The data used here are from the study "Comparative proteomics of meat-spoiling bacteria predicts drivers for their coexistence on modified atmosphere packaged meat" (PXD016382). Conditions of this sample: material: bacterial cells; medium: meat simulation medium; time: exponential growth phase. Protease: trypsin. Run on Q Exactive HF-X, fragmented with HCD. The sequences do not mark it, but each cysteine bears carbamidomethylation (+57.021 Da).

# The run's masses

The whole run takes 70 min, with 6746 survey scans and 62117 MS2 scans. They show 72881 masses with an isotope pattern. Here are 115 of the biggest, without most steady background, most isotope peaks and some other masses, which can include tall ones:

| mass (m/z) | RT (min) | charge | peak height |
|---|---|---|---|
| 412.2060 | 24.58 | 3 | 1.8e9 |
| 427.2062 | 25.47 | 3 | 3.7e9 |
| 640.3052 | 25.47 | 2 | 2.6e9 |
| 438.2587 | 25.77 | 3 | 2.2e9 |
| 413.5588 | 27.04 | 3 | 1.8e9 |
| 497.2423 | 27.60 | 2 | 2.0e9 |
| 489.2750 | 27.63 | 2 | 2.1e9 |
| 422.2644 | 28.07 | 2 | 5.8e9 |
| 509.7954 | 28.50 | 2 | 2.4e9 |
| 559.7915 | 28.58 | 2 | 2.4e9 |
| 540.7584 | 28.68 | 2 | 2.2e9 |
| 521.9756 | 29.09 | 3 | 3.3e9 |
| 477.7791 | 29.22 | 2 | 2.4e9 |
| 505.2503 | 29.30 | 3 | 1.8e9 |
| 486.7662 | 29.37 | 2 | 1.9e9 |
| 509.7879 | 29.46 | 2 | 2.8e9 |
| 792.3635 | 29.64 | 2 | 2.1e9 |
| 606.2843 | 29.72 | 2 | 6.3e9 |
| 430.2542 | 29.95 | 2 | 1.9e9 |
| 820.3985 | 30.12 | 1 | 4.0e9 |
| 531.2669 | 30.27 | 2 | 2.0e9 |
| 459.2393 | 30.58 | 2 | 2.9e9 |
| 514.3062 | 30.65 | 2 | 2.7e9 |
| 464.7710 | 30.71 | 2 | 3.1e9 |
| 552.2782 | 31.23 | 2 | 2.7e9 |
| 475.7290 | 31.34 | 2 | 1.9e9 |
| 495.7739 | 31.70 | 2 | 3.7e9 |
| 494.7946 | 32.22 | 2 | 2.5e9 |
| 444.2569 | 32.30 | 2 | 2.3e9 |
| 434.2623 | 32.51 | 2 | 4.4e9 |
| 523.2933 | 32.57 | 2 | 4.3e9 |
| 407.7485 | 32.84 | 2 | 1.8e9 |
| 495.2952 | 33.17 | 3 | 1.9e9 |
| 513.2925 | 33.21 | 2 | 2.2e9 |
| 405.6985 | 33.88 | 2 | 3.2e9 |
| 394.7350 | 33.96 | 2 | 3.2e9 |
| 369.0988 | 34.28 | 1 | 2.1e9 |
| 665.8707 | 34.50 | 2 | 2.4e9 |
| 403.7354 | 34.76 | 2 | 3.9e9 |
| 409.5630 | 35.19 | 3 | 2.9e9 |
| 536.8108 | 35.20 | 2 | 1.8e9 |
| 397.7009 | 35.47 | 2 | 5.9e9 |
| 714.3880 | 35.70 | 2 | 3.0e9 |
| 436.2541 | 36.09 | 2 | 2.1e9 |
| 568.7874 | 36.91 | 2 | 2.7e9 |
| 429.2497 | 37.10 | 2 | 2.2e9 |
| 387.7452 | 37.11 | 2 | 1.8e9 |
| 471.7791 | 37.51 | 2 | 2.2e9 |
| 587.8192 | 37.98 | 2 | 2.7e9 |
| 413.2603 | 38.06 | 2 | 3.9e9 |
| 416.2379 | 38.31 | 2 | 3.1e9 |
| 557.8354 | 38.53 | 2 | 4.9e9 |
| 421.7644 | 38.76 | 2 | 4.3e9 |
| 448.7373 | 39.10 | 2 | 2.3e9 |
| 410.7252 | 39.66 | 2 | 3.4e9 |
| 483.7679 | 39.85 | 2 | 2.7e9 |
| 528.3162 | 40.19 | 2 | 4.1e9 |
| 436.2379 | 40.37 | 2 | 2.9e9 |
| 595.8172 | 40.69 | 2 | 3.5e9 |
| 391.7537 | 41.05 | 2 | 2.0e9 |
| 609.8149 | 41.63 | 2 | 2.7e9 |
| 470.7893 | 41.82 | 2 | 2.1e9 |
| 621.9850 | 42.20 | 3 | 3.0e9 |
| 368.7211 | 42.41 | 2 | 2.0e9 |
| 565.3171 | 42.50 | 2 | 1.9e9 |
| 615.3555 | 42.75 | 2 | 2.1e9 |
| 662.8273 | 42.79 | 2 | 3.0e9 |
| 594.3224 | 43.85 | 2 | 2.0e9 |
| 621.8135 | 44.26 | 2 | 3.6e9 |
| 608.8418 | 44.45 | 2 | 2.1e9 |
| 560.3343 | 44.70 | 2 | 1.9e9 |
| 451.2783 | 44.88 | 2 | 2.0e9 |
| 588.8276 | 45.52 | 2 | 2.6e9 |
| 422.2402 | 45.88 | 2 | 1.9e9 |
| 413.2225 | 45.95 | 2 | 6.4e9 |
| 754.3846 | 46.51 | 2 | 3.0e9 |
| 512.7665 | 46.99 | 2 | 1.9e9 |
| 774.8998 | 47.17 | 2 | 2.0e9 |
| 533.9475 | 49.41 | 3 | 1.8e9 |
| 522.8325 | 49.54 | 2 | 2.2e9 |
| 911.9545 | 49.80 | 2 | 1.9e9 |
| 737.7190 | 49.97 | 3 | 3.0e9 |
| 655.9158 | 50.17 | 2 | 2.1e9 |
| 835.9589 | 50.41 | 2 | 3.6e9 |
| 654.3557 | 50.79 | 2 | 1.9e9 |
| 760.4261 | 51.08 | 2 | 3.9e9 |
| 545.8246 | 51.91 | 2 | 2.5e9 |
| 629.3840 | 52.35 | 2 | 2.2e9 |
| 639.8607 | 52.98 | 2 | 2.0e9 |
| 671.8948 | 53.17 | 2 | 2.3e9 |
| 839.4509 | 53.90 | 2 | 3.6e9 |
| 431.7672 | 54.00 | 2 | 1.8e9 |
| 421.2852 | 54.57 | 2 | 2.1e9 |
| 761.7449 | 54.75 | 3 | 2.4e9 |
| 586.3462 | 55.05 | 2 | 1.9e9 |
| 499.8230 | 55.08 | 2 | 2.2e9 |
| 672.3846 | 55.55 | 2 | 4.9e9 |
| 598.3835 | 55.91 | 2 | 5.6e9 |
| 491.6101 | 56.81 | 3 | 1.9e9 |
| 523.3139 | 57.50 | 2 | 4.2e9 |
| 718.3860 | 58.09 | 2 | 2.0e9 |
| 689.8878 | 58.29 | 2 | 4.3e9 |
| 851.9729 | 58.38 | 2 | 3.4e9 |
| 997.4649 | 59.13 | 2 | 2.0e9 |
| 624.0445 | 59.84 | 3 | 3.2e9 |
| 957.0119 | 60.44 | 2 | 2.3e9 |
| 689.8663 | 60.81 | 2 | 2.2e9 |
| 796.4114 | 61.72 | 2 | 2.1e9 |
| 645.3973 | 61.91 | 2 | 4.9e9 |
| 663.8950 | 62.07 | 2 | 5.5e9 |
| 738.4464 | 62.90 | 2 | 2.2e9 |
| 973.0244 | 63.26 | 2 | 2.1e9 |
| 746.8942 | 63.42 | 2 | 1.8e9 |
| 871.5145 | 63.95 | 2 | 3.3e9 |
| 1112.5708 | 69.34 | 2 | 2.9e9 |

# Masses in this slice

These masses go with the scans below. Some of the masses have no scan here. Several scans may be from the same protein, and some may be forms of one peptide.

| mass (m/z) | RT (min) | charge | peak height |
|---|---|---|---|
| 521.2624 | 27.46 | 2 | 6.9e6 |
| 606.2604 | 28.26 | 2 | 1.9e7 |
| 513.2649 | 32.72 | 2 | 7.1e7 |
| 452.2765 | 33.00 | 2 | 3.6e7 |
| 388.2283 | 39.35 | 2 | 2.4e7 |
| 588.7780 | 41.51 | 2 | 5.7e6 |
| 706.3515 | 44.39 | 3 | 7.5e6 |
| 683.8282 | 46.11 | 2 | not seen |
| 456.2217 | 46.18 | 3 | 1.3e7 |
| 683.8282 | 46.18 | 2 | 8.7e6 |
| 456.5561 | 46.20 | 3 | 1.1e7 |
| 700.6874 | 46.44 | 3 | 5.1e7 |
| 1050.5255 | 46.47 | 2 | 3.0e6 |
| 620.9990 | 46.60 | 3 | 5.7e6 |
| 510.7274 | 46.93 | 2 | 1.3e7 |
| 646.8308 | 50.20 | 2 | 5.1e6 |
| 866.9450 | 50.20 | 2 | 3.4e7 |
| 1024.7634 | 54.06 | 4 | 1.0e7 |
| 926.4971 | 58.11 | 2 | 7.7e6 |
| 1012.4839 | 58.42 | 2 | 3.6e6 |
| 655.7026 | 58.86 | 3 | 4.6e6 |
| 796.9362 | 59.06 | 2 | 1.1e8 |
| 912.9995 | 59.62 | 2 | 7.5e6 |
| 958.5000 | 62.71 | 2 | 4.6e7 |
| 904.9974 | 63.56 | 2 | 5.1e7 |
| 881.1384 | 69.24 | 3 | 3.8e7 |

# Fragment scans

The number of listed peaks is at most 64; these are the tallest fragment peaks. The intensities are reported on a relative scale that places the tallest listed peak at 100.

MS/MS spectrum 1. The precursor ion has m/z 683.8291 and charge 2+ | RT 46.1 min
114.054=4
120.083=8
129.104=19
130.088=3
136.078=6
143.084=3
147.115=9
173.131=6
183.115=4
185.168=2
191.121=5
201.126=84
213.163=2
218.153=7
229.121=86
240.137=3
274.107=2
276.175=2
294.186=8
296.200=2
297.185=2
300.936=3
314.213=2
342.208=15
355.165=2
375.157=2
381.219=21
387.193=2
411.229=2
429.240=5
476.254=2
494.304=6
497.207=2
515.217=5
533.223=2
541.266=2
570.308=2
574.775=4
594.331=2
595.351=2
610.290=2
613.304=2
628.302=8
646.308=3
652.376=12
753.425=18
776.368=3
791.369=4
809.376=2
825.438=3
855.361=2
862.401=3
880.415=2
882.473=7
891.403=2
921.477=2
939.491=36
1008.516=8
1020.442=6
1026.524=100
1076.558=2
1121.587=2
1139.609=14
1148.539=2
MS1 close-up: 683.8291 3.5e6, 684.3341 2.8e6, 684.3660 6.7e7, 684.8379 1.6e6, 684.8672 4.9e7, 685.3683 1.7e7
Ions assigned:
y1-H2O: 129.104
y1: 147.115
y2: 294.186
imm F: 120.083
y8: 1020.442
imm Y: 136.078
a2: 191.121
y9++: 574.775
y6: 776.368
y1-NH3: 130.088
y7: 891.403
y9: 1148.539
y2-H2O: 276.175
b4: 476.254
y5: 613.304
Peptide: AFKEDYGFDFK (90%)
Further peaks fit a co-eluting peptide: DLISGETGTIYAK [z=2] - y2 218.153, b2 229.121, b3 342.208, y3 381.219, b4 429.240, y4 494.304, y5 595.351, y6 652.376, y7 753.425, y8 882.473, y9 939.491, y10 1026.524, y11 1139.609

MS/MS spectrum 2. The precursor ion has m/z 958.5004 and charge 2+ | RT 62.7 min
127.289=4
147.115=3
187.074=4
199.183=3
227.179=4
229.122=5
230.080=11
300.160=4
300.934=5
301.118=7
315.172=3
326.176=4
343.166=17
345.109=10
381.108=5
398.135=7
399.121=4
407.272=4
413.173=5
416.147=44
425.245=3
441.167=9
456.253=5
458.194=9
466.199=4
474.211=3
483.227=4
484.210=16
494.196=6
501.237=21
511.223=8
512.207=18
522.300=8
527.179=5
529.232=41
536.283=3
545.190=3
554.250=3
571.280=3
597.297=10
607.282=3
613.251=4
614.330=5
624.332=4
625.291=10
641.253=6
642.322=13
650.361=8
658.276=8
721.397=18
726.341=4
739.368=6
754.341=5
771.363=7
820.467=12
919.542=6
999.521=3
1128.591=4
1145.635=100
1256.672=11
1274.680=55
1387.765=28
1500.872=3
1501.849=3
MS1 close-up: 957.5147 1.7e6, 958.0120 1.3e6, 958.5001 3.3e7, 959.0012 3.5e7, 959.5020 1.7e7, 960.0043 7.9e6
Ions assigned:
y10: 1145.635
y11: 1274.680
b4: 416.147
b5: 529.232
y12: 1387.765
a5: 501.237
y6: 721.397
b5-NH3: 512.207
internal NDL: 343.166
b6: 642.322
y7: 820.467
y11-H2O: 1256.672
internal DN: 230.080
internal DND: 345.109
b6-NH3: 625.291
internal DNDL: 458.194
y4: 522.300
b5-H2O: 511.223
y5: 650.361
b4-H2O: 398.135
b3: 301.118
b7: 771.363
y8: 919.542
internal DL: 229.122
b7-NH3: 754.341
internal NDLI: 456.253
b4-NH3: 399.121
internal PEV: 326.176
b2: 187.074
internal LI: 227.179
y3: 407.272
internal LI-CO: 199.183
internal PEVV: 425.245
y1: 147.115
Peptide: ADNDLIEPEVVAQDFLK (99%)

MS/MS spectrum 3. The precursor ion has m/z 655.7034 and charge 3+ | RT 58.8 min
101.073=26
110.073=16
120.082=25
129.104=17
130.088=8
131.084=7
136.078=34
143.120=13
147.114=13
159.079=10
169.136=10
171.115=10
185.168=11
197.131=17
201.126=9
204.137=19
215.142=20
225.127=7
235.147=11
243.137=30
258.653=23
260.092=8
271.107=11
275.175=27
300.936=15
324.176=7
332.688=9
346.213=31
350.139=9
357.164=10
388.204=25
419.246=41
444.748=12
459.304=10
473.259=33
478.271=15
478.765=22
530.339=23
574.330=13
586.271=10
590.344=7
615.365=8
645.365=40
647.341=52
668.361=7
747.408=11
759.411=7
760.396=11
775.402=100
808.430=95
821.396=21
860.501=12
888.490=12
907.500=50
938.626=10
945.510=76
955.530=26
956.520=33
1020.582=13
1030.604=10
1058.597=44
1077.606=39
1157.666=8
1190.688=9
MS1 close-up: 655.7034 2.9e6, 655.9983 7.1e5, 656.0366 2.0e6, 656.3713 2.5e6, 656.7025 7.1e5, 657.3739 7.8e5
Ions assigned:
b6: 775.402
y8: 808.430
b8: 945.510
b5: 647.341
y9: 907.500
b9: 1058.597
b3: 419.246
y7: 645.365
y11: 1077.606
imm Y: 136.078
b8++: 473.259
y4: 346.213
y3: 275.175
imm Q: 101.073
b2-NH3++: 120.082
b6++: 388.204
b4++: 258.653
y6: 530.339
y2: 204.137
y1-H2O: 129.104
internal IG-CO: 143.120
y1: 147.114
y10: 1020.582
b7: 888.490
b7++: 444.748
a6: 747.408
internal IG: 171.115
a9: 1030.604
internal PMQ: 357.164
internal YDA: 350.139
y12: 1190.688
b10: 1157.666
y1-NH3: 130.088
b5++: 324.176
Peptide: RVYPMQIGLVYDALAAGK (99%)

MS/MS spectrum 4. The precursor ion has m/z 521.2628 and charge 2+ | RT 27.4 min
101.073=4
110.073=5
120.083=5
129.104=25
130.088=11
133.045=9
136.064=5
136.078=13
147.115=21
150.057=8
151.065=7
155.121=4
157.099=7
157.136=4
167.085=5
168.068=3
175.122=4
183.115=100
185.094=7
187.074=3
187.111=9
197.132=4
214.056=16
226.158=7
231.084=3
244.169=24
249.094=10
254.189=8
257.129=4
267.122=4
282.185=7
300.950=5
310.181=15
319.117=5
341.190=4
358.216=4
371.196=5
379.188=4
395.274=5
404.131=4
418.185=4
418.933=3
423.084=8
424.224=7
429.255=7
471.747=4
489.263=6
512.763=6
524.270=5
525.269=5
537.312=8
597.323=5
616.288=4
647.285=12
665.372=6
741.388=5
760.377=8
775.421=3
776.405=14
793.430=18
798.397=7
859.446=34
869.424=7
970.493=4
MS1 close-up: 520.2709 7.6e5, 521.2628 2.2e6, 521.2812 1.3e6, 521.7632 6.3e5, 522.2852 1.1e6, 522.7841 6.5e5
Ions assigned:
y1-H2O: 129.104
y1: 147.115
y6: 793.430
y2: 310.181
y6-NH3: 776.405
imm Y: 136.078
y1-NH3: 130.088
b2: 249.094
y4: 537.312
y3: 424.224
b2-CH4SO: 185.094
y5: 665.372
precursor-CH4SO++: 489.263
imm Q: 101.073
b2-H2O: 231.084
Peptide: TM[+15.9949]QQLNYK (99%)

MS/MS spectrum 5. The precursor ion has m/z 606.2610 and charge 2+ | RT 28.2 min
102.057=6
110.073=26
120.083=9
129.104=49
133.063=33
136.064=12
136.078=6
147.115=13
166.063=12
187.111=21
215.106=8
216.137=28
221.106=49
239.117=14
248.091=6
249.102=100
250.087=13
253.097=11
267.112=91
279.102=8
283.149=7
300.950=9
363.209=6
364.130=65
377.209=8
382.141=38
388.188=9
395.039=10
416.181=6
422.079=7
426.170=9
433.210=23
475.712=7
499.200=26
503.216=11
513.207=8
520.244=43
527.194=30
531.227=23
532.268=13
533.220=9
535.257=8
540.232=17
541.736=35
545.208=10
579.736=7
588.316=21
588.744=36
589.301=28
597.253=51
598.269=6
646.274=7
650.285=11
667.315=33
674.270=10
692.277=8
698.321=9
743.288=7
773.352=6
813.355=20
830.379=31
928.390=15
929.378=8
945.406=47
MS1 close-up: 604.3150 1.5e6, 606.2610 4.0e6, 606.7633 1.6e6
Ions assigned:
b2-H2O: 249.102
b2: 267.112
b3-H2O: 364.130
precursor-H2O++: 597.253
y8: 945.406
y5: 520.244
b3: 382.141
y9++: 541.736
y1: 133.063
y6: 667.315
y7: 830.379
b4-H2O: 527.194
internal SK: 216.137
imm H: 110.073
y4: 433.210
b9-H2O++: 531.227
y7-NH3: 813.355
b9++: 540.232
a2: 239.117
internal HD: 253.097
y5-NH3: 503.216
y6-NH3: 650.285
b5-H2O: 674.270
b4: 545.208
internal DYF: 426.170
imm F: 120.083
y9-NH3++: 533.220
internal SKGD: 388.188
b5: 692.277
internal DY: 279.102
internal DYFS: 513.207
imm Y: 136.078
y2: 248.091
a1: 102.057
internal FSK: 363.209
y4-NH3: 416.181
Peptide: EHDYFSKGDN (99%)

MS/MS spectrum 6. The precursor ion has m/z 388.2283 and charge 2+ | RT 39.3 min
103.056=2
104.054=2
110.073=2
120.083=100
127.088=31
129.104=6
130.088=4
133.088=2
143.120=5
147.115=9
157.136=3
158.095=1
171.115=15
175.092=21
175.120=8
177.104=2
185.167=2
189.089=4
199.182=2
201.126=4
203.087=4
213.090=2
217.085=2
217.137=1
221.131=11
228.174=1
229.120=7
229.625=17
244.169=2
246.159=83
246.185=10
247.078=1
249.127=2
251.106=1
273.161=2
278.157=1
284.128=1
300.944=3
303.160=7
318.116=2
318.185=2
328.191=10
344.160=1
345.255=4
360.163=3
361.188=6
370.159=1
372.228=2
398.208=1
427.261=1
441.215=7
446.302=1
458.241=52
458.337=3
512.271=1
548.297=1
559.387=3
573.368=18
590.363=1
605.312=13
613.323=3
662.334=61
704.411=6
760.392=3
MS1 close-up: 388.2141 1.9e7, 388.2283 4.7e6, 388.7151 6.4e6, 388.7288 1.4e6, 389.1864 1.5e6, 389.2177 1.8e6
Ions assigned:
a2: 175.092
y5: 573.368
y2: 246.185
y1: 147.115
y1-H2O: 129.104
y6: 704.411
y1-NH3: 130.088
y3: 345.255
b2: 203.087
y4: 458.337
imm M: 104.054
b3: 318.116
y2-H2O: 228.174
Peptide: AMDIVVK (90%)
Further peaks fit a co-eluting peptide: IGFPDAR [z=2] - b2 171.115, y1 175.120, y2 246.159, b3 318.185, y3 361.188, y4 458.241, y5 605.312, y6 662.334

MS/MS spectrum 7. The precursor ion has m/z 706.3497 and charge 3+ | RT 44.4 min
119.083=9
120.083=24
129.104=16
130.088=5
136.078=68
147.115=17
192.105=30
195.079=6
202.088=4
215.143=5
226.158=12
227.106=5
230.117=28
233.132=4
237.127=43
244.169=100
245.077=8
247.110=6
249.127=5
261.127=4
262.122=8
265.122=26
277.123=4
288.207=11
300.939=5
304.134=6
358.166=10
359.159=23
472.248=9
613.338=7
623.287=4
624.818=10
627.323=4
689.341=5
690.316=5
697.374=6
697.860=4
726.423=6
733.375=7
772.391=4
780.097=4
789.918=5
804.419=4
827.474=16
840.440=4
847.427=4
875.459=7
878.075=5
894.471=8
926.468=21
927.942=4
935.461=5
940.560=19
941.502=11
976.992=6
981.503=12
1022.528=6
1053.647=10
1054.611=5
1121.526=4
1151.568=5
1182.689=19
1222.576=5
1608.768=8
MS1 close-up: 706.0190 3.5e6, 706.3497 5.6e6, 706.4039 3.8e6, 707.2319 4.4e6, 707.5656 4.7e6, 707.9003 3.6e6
Ions assigned:
y2: 244.169
imm Y: 136.078
a2: 237.127
b2: 265.122
y17++: 926.468
y1: 147.115
y1-H2O: 129.104
y2-H2O: 226.158
y17-CH4SO++: 894.471
y13++: 733.375
y18++: 976.992
b2-H2O: 247.110
b3-H2O: 304.134
y8: 935.461
y1-NH3: 130.088
internal LT: 215.143
y14++: 789.918
b17-H2O++: 927.942
y15++: 847.427
Peptide: YTGTDLTSTLQM[+15.9949]TAEKDPK as its M+1 isotope (90%)

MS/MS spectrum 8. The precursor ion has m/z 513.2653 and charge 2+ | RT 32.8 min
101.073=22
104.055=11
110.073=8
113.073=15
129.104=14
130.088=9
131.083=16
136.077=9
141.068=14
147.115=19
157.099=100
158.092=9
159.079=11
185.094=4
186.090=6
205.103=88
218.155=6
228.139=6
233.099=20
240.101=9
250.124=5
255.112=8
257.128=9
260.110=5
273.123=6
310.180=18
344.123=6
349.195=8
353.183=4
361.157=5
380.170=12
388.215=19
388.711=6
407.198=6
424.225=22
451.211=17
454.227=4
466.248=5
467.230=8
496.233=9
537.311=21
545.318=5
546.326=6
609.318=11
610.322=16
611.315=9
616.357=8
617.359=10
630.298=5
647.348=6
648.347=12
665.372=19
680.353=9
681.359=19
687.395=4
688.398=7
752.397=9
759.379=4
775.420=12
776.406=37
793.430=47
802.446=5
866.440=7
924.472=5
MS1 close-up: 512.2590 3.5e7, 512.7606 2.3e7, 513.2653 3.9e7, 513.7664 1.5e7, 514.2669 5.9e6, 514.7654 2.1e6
Against scan 4, this peptide measures about 15.99 Da lighter. Shared peaks include scan 4's y1, y2, y3, y4, y5 and y6. Shifted by that mass: scan 4's b2 to 233.099.
Ions assigned:
a2: 205.103
y6: 793.430
y6-NH3: 776.406
imm Q: 101.073
y3: 424.225
y4: 537.311
b2: 233.099
y5: 665.372
y1: 147.115
y2: 310.180
y1-H2O: 129.104
y5-NH3: 648.347
imm M: 104.055
imm Y: 136.077
y1-NH3: 130.088
internal QQ: 257.128
y3-NH3: 407.198
internal LN: 228.139
b3: 361.157
internal MQ: 260.110
y7: 924.472
y7-NH3++: 454.227
Peptide: TMQQLNYK (99%)
Further peaks fit a co-eluting peptide: GTNAALM[+15.9949]MAK [z=2] - b2 159.079, y2 218.155, b3 273.123, y3 349.195, y4 496.233, y5 609.318, y6 680.353

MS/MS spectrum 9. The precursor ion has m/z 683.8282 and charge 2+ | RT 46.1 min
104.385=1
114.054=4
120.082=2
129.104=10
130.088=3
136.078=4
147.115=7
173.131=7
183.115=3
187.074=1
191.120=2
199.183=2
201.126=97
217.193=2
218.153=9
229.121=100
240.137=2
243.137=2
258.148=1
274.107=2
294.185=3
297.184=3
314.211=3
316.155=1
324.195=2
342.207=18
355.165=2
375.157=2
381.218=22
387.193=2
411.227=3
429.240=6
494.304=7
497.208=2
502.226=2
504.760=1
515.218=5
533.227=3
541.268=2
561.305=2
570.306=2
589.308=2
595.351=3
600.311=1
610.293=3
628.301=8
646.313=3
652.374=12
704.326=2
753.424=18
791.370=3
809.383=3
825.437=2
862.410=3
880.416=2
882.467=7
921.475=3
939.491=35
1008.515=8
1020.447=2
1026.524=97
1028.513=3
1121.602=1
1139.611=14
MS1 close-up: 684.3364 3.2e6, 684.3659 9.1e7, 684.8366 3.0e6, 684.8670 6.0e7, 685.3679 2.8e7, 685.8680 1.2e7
Same precursor as scan 1 and at about the same time. Shared peaks include scan 1's y1, y2 and y8.
Ions assigned:
y1: 147.115
imm Y: 136.078
y1-NH3: 130.088
y2: 294.185
imm F: 120.082
a2: 191.120
y8: 1020.447
Peptide: AFKEDYGFDFK (90%)

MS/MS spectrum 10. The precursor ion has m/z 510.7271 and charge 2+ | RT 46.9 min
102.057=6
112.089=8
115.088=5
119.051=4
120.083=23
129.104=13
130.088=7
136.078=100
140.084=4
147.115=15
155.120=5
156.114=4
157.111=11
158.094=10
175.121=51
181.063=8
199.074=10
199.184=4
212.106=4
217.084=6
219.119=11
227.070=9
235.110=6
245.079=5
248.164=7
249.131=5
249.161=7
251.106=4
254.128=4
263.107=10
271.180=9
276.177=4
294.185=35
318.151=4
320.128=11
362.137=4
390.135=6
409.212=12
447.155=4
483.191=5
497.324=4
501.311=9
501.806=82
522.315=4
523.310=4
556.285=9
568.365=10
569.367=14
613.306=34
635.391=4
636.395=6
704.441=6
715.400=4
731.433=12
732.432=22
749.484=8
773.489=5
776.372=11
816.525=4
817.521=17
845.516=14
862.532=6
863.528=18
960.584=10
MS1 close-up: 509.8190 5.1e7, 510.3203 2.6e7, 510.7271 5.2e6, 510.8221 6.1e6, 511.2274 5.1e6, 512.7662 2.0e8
Compared with scan 1, the neutral mass is about 346.20 Da lighter. Recurring here: scan 1's y1, y2, y5 and y6.
Ions assigned:
imm Y: 136.078
y2: 294.185
y5: 613.306
imm F: 120.083
y1: 147.115
y1-H2O: 129.104
y3: 409.212
internal GFD: 320.128
y6: 776.372
y4: 556.285
b2-H2O: 227.070
y1-NH3: 130.088
b3-H2O: 390.135
a2: 217.084
a1: 102.057
b2: 245.079
internal DYGF: 483.191
b4-H2O: 447.155
y2-H2O: 276.177
Peptide: EDYGFDFK (99%)
Further peaks fit a co-eluting peptide: RNLLAYLR [z=2] - y1 175.121, b4 497.324, b5 568.365, y5 635.391, b6 731.433, y7 862.532

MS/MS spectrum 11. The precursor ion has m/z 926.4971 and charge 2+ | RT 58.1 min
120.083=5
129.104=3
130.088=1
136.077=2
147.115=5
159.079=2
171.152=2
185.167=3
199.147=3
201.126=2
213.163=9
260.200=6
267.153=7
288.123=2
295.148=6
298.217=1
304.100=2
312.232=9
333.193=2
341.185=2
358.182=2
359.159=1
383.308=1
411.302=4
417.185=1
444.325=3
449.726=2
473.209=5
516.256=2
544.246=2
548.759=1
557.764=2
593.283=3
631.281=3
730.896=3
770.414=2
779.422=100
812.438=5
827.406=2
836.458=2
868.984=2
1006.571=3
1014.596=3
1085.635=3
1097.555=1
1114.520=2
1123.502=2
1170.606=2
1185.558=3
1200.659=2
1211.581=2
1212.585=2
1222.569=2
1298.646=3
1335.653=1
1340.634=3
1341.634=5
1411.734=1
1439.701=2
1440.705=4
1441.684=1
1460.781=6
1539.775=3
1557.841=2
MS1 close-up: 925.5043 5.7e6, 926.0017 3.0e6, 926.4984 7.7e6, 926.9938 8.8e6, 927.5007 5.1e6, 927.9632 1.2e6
Ions assigned:
y15++: 779.422
a2: 267.153
y2: 260.200
b2: 295.148
y14: 1460.781
internal PPYD: 473.209
y1: 147.115
imm F: 120.083
y1-H2O: 129.104
y14++: 730.896
y11: 1085.635
y10: 1014.596
y4: 444.325
internal PPYDAS: 631.281
internal ATD: 288.123
y15: 1557.841
y12: 1200.659
internal PPY: 358.182
imm Y: 136.077
internal PPYDA: 544.246
internal AS: 159.079
y15-H2O++: 770.414
y1-NH3: 130.088
internal AIL: 298.217
internal ATDA: 359.159
Peptide: FFPPYDASPVATDAILK (99%)

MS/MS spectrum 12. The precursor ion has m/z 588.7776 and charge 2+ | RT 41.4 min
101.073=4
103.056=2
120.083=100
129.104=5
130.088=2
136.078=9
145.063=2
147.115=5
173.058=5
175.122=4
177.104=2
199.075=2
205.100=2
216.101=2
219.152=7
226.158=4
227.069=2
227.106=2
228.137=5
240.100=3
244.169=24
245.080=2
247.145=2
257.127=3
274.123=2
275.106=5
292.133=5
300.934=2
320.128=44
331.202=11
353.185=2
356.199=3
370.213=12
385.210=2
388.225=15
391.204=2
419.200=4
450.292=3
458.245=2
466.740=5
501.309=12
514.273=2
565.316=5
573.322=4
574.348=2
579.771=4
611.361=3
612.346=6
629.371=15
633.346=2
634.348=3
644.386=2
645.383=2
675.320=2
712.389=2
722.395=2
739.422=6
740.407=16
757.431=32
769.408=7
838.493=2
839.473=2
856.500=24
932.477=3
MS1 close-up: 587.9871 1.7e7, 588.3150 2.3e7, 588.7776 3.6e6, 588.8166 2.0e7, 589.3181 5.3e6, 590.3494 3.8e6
Against scan 10, the neutral mass is about 156.10 Da heavier. Recurring here: that scan's b2. Moved by the same mass: that scan's y2 to 450.292 (y3 here), y3 to 565.316 (y4 here), y4 to 712.389 (y5 here), y5 to 769.408 (y6 here), y6 to 932.477 (y7 here).
Ions assigned:
imm F: 120.083
imm Y: 136.078
y6: 769.408
y7++: 466.740
y4: 565.316
precursor-H2O++: 579.771
y1: 175.122
y3: 450.292
y7: 932.477
b2: 245.080
y5: 712.389
internal DFK: 391.204
b2-H2O: 227.069
y6++: 385.210
Peptide: EDYGFDFKR (99%)
Further peaks fit a co-eluting peptide: DGFVQQIGSPK [z=2] - y1 147.115, b2 173.058, y2 244.169, b3 320.128, y3 331.202, y4 388.225, b4 419.200, y5 501.309, y6 629.371, b6 675.320, y7 757.431, y8 856.500

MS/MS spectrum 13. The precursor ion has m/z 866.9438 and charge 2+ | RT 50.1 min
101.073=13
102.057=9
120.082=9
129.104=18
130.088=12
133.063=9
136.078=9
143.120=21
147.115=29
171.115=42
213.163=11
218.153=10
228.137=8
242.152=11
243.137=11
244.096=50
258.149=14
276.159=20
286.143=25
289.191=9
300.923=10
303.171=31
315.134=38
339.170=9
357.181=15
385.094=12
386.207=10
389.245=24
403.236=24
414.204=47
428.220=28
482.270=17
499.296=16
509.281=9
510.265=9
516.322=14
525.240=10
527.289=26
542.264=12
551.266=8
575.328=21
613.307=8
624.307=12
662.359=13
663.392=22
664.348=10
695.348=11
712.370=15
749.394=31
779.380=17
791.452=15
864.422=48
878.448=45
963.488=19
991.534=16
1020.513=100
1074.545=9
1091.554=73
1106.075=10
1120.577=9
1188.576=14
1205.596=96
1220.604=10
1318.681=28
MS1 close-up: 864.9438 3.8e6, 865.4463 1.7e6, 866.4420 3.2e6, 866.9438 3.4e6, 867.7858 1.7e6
Ions assigned:
y9: 1020.513
y11: 1205.596
y10: 1091.554
internal DQ: 244.096
y7: 864.422
b4: 414.204
b2: 171.115
internal ADQ: 315.134
y6: 749.394
y1: 147.115
y12: 1318.681
internal ADQL: 428.220
b5: 527.289
b3: 286.143
y3: 389.245
a2: 143.120
y4: 575.328
y2: 276.159
y8: 963.488
y1-H2O: 129.104
a5: 499.296
internal DQL: 357.181
b7: 712.370
a3: 258.149
y11-NH3: 1188.576
imm Q: 101.073
y5: 662.359
b6-NH3: 624.307
y1-NH3: 130.088
internal LE: 243.137
internal QL: 242.152
b7-NH3: 695.348
a4: 386.207
b5-H2O: 509.281
imm E: 102.057
b5-NH3: 510.265
internal LN: 228.137
Peptide: VADQLNAGVDSSWLEK as its M+1 isotope (99%)

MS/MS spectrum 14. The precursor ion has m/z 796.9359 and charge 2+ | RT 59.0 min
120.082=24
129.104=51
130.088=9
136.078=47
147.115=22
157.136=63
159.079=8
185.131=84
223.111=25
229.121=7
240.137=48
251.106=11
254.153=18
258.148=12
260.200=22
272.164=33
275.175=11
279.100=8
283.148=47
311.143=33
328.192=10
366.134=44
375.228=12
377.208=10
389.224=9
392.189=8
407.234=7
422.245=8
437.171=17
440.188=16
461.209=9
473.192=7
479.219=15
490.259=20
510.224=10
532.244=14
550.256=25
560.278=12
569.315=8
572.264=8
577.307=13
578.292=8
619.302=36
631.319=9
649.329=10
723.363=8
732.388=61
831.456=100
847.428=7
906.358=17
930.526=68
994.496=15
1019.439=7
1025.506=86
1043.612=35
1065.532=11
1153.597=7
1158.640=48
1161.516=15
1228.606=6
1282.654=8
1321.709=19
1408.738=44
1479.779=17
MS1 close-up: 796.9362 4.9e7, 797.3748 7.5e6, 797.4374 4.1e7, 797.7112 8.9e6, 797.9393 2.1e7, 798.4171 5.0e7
Ions assigned:
y7: 831.456
b2: 185.131
y8: 930.526
a2: 157.136
y6: 732.388
y1-H2O: 129.104
y10: 1158.640
imm Y: 136.078
internal SYD: 366.134
y12: 1408.738
y5: 619.302
y9: 1043.612
b3: 272.164
internal SY-CO: 223.111
b5: 550.256
y2: 260.200
y1: 147.115
y4: 490.259
y11: 1321.709
b3-H2O: 254.153
y13: 1479.779
internal ASYD: 437.171
internal SYDL: 479.219
b5-H2O: 532.244
y3: 375.228
internal SY: 251.106
internal DLV: 328.192
y1-NH3: 130.088
internal AS: 159.079
internal YDL: 392.189
internal YD: 279.100
internal LEDD: 473.192
internal DL: 229.121
Peptide: IASYDLVVLEDDLK (99%)

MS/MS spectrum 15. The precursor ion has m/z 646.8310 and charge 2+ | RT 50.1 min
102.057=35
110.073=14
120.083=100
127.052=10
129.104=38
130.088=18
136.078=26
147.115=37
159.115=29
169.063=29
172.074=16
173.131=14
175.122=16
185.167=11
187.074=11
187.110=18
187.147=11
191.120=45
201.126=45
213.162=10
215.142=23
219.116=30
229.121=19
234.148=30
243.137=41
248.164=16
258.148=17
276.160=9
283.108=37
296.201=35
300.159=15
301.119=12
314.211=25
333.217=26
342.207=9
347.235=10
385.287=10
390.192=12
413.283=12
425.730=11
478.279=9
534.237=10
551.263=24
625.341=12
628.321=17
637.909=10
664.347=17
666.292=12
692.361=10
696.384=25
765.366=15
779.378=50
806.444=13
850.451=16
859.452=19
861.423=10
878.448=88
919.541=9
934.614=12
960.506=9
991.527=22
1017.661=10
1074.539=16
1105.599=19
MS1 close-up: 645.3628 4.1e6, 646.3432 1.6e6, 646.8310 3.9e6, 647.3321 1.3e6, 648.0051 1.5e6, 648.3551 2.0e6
Ions assigned:
imm F: 120.083
a2: 191.120
y1-H2O: 129.104
y1: 147.115
b2: 219.116
imm Y: 136.078
y6: 696.384
y7: 859.452
y1-NH3: 130.088
y2: 248.164
y9: 1074.539
y5: 625.341
y3: 347.235
y4: 478.279
y8: 960.506
Peptide: FANTYAFMVTK (99%)

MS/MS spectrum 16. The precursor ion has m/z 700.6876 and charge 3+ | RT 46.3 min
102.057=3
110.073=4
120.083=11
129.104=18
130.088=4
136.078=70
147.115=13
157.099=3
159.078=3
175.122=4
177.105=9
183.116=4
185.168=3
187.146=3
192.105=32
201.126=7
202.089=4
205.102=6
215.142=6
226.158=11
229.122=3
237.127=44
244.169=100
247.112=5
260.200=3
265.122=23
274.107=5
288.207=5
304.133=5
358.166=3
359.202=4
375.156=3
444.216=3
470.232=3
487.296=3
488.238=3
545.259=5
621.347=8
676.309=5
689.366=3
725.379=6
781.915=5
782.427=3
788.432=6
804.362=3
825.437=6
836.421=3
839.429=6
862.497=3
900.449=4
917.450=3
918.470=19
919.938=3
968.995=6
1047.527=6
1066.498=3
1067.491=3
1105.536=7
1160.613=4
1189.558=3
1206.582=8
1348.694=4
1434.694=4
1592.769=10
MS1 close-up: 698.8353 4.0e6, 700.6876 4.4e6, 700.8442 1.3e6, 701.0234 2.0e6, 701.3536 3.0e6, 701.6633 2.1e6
Ions assigned:
y2: 244.169
imm Y: 136.078
a2: 237.127
b2: 265.122
y17++: 918.470
y1-H2O: 129.104
y1: 147.115
y2-H2O: 226.158
internal DL-CO: 201.126
y18++: 968.995
y9: 1047.527
internal LT: 215.142
y13++: 725.379
y15++: 839.429
y7: 788.432
b3-H2O: 304.133
internal GTD: 274.107
y14++: 781.915
b2-H2O: 247.112
y3: 359.202
y12: 1348.694
y10: 1160.613
y1-NH3: 130.088
internal TGTD: 375.156
internal LT-CO: 187.146
internal EKDP: 470.232
b17-H2O++: 919.938
internal DL: 229.122
internal TG: 159.078
y4: 487.296
imm E: 102.057
internal AEKD: 444.216
Peptide: YTGTDLTSTLQMTAEKDPK (99%)

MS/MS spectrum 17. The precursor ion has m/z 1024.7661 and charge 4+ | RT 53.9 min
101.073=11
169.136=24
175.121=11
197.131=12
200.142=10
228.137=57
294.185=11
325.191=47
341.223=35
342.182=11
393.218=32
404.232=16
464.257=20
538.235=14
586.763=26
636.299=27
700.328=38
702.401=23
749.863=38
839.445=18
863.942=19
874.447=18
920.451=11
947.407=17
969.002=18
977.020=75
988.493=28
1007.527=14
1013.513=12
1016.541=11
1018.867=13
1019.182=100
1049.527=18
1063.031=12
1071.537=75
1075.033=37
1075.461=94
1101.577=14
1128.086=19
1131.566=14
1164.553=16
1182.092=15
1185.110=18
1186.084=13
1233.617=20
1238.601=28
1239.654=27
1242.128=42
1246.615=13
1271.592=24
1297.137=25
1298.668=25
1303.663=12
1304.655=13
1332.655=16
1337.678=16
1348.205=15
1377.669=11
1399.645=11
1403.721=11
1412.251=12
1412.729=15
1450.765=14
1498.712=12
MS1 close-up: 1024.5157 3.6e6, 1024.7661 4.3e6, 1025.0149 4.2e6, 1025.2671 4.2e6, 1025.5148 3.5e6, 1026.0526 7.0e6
Ions assigned:
y21++: 1071.537
internal QPV: 325.191
y24++: 1242.128
internal QVI: 341.223
y10: 988.493
y25++: 1298.668
y7: 702.401
y24-NH3++: 1233.617
y22++: 1128.086
y23++: 1185.110
y9: 874.447
y4: 404.232
y26++: 1348.205
y11: 1101.577
y13: 1303.663
y21-NH3++: 1063.031
internal INN: 342.182
imm Q: 101.073
y1: 175.121
y27-NH3++: 1403.721
Peptide: GM[+15.9949]VEHYTDQPVQVINNLGSTTINHQAMINGDANISAAR (90%)

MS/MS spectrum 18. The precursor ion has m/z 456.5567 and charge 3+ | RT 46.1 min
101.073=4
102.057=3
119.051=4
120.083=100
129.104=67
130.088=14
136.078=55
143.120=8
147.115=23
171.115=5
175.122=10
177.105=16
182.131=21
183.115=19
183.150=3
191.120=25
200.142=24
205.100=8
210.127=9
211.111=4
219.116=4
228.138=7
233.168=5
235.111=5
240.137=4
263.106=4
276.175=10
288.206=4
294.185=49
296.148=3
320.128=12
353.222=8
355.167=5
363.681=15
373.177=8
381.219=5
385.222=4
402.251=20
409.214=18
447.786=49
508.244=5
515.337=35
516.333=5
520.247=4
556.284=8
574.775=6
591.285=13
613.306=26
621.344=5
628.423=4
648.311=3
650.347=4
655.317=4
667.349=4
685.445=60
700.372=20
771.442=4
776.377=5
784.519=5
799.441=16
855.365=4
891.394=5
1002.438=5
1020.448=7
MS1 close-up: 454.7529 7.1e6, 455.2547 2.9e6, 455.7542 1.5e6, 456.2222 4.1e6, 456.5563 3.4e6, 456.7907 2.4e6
Ions assigned:
imm F: 120.083
y1-H2O: 129.104
imm Y: 136.078
y2: 294.185
y5: 613.306
a2: 191.120
y1: 147.115
y3: 409.214
y1-NH3: 130.088
b5: 591.285
internal GFD: 320.128
y2-H2O: 276.175
y4: 556.284
internal KED: 373.177
y8: 1020.448
y9++: 574.775
y6: 776.377
y7: 891.394
y8-H2O: 1002.438
internal KED-H2O: 355.167
internal FKED: 520.247
b2: 219.116
y10++: 648.311
b5++: 296.148
imm E: 102.057
Peptide: AFKEDYGFDFK as its M+1 isotope (99%)

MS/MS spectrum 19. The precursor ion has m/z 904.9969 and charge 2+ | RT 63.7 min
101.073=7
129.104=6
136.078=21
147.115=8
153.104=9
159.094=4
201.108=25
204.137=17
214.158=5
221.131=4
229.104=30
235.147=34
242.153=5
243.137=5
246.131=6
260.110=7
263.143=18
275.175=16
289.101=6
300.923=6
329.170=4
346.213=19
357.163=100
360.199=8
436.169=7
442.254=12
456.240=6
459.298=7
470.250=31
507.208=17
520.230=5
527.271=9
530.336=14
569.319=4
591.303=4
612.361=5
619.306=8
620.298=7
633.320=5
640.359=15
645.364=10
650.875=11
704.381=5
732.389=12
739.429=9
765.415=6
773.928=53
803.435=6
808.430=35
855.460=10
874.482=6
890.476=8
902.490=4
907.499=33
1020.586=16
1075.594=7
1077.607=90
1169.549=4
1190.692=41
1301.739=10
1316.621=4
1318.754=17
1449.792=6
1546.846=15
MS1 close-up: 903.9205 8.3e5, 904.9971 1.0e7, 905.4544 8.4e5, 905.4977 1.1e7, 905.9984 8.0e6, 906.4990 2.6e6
Against scan 3, the neutral mass is about 156.11 Da lighter. Shared peaks include scan 3's y4, y6, y7, y8, y9, y10, y11 and y12. Shifted by that mass: that scan's b3 to 263.143 (b2 here), b7 to 732.389 (b6 here), b9 to 902.490 (b8 here).
Ions assigned:
internal PMQ: 357.163
y11: 1077.607
y15++: 773.928
y12: 1190.692
y8: 808.430
a2: 235.147
y9: 907.499
internal PMQI: 470.250
internal PM: 229.104
internal PM-CO: 201.108
imm Y: 136.078
y4: 346.213
b2: 263.143
y2: 204.137
y13: 1318.754
y10: 1020.586
y3: 275.175
y15: 1546.846
internal PMQIGL: 640.359
y6: 530.336
b6: 732.389
y13-H2O++: 650.875
y7: 645.364
y16++: 855.460
internal PMQIG: 527.271
y9-NH3: 890.476
b3: 360.199
y1: 147.115
internal MQ: 260.110
y5: 459.298
imm Q: 101.073
y1-H2O: 129.104
y15-NH3++: 765.415
y14: 1449.792
internal QI: 242.153
internal QI-CO: 214.158
internal YPMQ: 520.230
b8: 902.490
Peptide: VYPMQIGLVYDALAAGK (99%)

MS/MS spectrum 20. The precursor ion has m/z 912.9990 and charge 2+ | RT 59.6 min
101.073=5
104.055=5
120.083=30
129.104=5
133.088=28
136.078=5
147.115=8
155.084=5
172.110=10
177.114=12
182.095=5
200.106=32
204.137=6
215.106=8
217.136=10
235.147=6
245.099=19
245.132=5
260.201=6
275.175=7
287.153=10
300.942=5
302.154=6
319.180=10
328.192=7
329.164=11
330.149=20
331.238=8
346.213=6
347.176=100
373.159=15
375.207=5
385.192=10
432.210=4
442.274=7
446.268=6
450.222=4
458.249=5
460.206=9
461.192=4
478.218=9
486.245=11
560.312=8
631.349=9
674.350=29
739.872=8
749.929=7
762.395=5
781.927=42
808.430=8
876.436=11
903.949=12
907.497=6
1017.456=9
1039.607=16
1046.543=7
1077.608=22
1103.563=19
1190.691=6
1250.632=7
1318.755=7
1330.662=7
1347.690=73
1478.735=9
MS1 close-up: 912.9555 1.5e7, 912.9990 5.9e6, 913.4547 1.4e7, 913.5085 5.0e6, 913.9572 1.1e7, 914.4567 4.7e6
Relative to scan 19, the neutral mass is about 16.00 Da heavier. The peaks in common include that scan's y2, y3, y4, y8, y9, y11, y12 and y13. Shifted by that mass, divided by the ion's charge: scan 19's y15++ to 781.927.
Ions assigned:
y15++: 781.927
y11: 1077.608
y1: 147.115
y8: 808.430
y15-CH4SO++: 749.929
y5-NH3: 442.274
y13: 1318.755
y3: 275.175
y12: 1190.691
a2: 235.147
y9: 907.497
y4: 346.213
y2: 204.137
imm Y: 136.078
y1-H2O: 129.104
imm Q: 101.073
imm M: 104.055
b2-H2O: 245.132
Peptide: VYPM[+15.9949]QIGLVYDALAAGK (99%)

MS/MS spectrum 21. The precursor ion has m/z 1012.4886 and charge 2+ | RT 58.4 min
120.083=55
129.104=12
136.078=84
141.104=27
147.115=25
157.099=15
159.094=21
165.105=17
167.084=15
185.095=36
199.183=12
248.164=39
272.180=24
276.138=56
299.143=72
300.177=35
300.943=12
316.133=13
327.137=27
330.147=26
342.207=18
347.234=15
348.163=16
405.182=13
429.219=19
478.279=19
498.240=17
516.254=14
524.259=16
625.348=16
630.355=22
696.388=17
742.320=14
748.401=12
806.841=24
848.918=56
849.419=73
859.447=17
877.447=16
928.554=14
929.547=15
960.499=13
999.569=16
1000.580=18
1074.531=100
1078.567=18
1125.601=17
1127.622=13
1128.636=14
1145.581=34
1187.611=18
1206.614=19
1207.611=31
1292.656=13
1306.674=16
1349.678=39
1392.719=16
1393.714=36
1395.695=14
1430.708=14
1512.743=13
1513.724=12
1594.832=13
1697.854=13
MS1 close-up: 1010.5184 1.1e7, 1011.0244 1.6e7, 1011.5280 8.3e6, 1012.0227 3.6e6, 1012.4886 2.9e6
Ions assigned:
imm Y: 136.078
y15++ M+1: 849.419
a2: 299.143
y15++: 848.918
internal GFA: 276.138
imm F: 120.083
y12: 1349.678
y2: 248.164
internal PS: 185.095
y10: 1145.581
b2: 327.137
internal YPS-H2O: 330.147
y1: 147.115
y4: 478.279
y7: 859.447
y6: 696.388
internal YPS: 348.163
y5: 625.348
y3: 347.234
internal PS-CO: 157.099
internal PS-H2O: 167.084
y8: 960.499
y11: 1292.656
internal PSYG: 405.182
y13: 1512.743
y1-H2O: 129.104
Peptide: YYPSYGFANTYAFMVTK as its M+1 isotope (99%)

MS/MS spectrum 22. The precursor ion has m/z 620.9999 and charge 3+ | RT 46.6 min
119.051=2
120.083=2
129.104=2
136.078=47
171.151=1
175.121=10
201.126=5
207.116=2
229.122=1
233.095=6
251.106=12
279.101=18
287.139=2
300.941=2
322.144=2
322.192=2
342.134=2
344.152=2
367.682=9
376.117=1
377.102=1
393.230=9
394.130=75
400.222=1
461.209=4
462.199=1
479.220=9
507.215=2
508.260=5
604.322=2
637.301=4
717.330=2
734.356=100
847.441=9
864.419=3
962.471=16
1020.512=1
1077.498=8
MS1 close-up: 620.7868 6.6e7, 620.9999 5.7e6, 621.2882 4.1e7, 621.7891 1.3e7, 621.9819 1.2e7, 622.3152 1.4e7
Ions assigned:
y7: 864.419
y9: 1020.512
Peptide: KVADQLNAGVDSSWLEK as its M+1 isotope (60%)

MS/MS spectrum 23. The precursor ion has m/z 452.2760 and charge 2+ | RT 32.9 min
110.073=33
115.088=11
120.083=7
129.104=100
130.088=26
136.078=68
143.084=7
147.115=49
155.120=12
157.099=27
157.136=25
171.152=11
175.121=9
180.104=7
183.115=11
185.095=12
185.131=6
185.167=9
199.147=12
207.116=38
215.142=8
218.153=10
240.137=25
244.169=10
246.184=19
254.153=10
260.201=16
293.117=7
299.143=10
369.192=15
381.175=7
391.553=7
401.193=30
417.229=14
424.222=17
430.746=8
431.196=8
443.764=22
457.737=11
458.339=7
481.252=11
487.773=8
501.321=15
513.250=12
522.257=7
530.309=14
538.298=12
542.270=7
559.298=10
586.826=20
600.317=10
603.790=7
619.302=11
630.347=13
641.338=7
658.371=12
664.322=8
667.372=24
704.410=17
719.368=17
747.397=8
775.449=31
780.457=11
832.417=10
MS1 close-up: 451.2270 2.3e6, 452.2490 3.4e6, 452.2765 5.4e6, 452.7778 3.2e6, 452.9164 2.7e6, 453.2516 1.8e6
Compared with scan 6, the neutral mass is about 128.10 Da heavier. The peaks in common include scan 6's y1, y2, y4 and y6.
Ions assigned:
y1-H2O: 129.104
y1: 147.115
y7: 775.449
y1-NH3: 130.088
precursor-NH3++: 443.764
y2: 246.184
y6: 704.410
b6: 658.371
b2-NH3: 183.115
b5: 559.298
b6-NH3: 641.338
y4: 458.339
b5-NH3: 542.270
Peptide: KAMDIVVK (99%)

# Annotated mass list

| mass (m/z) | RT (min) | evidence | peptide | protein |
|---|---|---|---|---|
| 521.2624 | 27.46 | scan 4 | TM[+15.9949]QQLNYK | Osmoprotectant ABC transporter substrate-binding protein (A0A5F0MSV8) |
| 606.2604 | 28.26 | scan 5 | EHDYFSKGDN | Osmoprotectant ABC transporter substrate-binding protein (A0A5F0MSV8) |
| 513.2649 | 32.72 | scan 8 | TMQQLNYK | Osmoprotectant ABC transporter substrate-binding protein (A0A5F0MSV8) |
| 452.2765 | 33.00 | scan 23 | KAMDIVVK | Osmoprotectant ABC transporter substrate-binding protein (A0A5F0MSV8) |
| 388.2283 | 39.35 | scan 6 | AMDIVVK | Osmoprotectant ABC transporter substrate-binding protein (A0A5F0MSV8) |
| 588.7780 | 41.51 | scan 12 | EDYGFDFKR | Osmoprotectant ABC transporter substrate-binding protein (A0A5F0MSV8) |
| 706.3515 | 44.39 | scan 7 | YTGTDLTSTLQM[+15.9949]TAEKDPK as its M+1 isotope | Osmoprotectant ABC transporter substrate-binding protein (A0A5F0MSV8) |
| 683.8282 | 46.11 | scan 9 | AFKEDYGFDFK | Osmoprotectant ABC transporter substrate-binding protein (A0A5F0MSV8) |
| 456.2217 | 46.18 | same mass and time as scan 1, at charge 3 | AFKEDYGFDFK | Osmoprotectant ABC transporter substrate-binding protein (A0A5F0MSV8) |
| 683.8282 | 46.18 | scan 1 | AFKEDYGFDFK | Osmoprotectant ABC transporter substrate-binding protein (A0A5F0MSV8) |
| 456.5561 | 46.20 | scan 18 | AFKEDYGFDFK as its M+1 isotope | Osmoprotectant ABC transporter substrate-binding protein (A0A5F0MSV8) |
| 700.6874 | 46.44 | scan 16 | YTGTDLTSTLQMTAEKDPK | Osmoprotectant ABC transporter substrate-binding protein (A0A5F0MSV8) |
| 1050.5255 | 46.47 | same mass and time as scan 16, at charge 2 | YTGTDLTSTLQMTAEKDPK | Osmoprotectant ABC transporter substrate-binding protein (A0A5F0MSV8) |
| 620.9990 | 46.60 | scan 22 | KVADQLNAGVDSSWLEK as its M+1 isotope (uncertain) | Osmoprotectant ABC transporter substrate-binding protein (A0A5F0MSV8), if the peptide is right |
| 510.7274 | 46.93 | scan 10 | EDYGFDFK | Osmoprotectant ABC transporter substrate-binding protein (A0A5F0MSV8) |
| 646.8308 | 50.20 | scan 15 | FANTYAFMVTK | Osmoprotectant ABC transporter substrate-binding protein (A0A5F0MSV8) |
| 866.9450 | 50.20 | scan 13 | VADQLNAGVDSSWLEK as its M+1 isotope | Osmoprotectant ABC transporter substrate-binding protein (A0A5F0MSV8) |
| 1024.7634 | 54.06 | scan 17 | GM[+15.9949]VEHYTDQPVQVINNLGSTTINHQAMINGDANISAAR | Osmoprotectant ABC transporter substrate-binding protein (A0A5F0MSV8) |
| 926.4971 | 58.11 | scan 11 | FFPPYDASPVATDAILK | Osmoprotectant ABC transporter substrate-binding protein (A0A5F0MSV8) |
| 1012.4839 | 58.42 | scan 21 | YYPSYGFANTYAFMVTK as its M+1 isotope | Osmoprotectant ABC transporter substrate-binding protein (A0A5F0MSV8) |
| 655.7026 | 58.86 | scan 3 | RVYPMQIGLVYDALAAGK | Osmoprotectant ABC transporter substrate-binding protein (A0A5F0MSV8) |
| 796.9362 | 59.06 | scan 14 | IASYDLVVLEDDLK | Osmoprotectant ABC transporter substrate-binding protein (A0A5F0MSV8) |
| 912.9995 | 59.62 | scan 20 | VYPM[+15.9949]QIGLVYDALAAGK | Osmoprotectant ABC transporter substrate-binding protein (A0A5F0MSV8) |
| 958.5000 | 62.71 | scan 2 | ADNDLIEPEVVAQDFLK | Osmoprotectant ABC transporter substrate-binding protein (A0A5F0MSV8) |
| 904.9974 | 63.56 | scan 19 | VYPMQIGLVYDALAAGK | Osmoprotectant ABC transporter substrate-binding protein (A0A5F0MSV8) |
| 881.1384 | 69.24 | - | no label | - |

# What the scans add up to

- Scans 1, 2, 3, 4, 5, 6, 7, 8, 9, 10, 11, 12, 13, 14, 15, 16, 17, 18, 19, 20, 21 and 23: 17 peptides of Osmoprotectant ABC transporter substrate-binding protein (CKN69_10930, A0A5F0MSV8). These scans cover residues 53-117, 127-143, 160-175, 182-210, 223-253 and 273-307 of its 307 residues. Scan 22 may belong here too.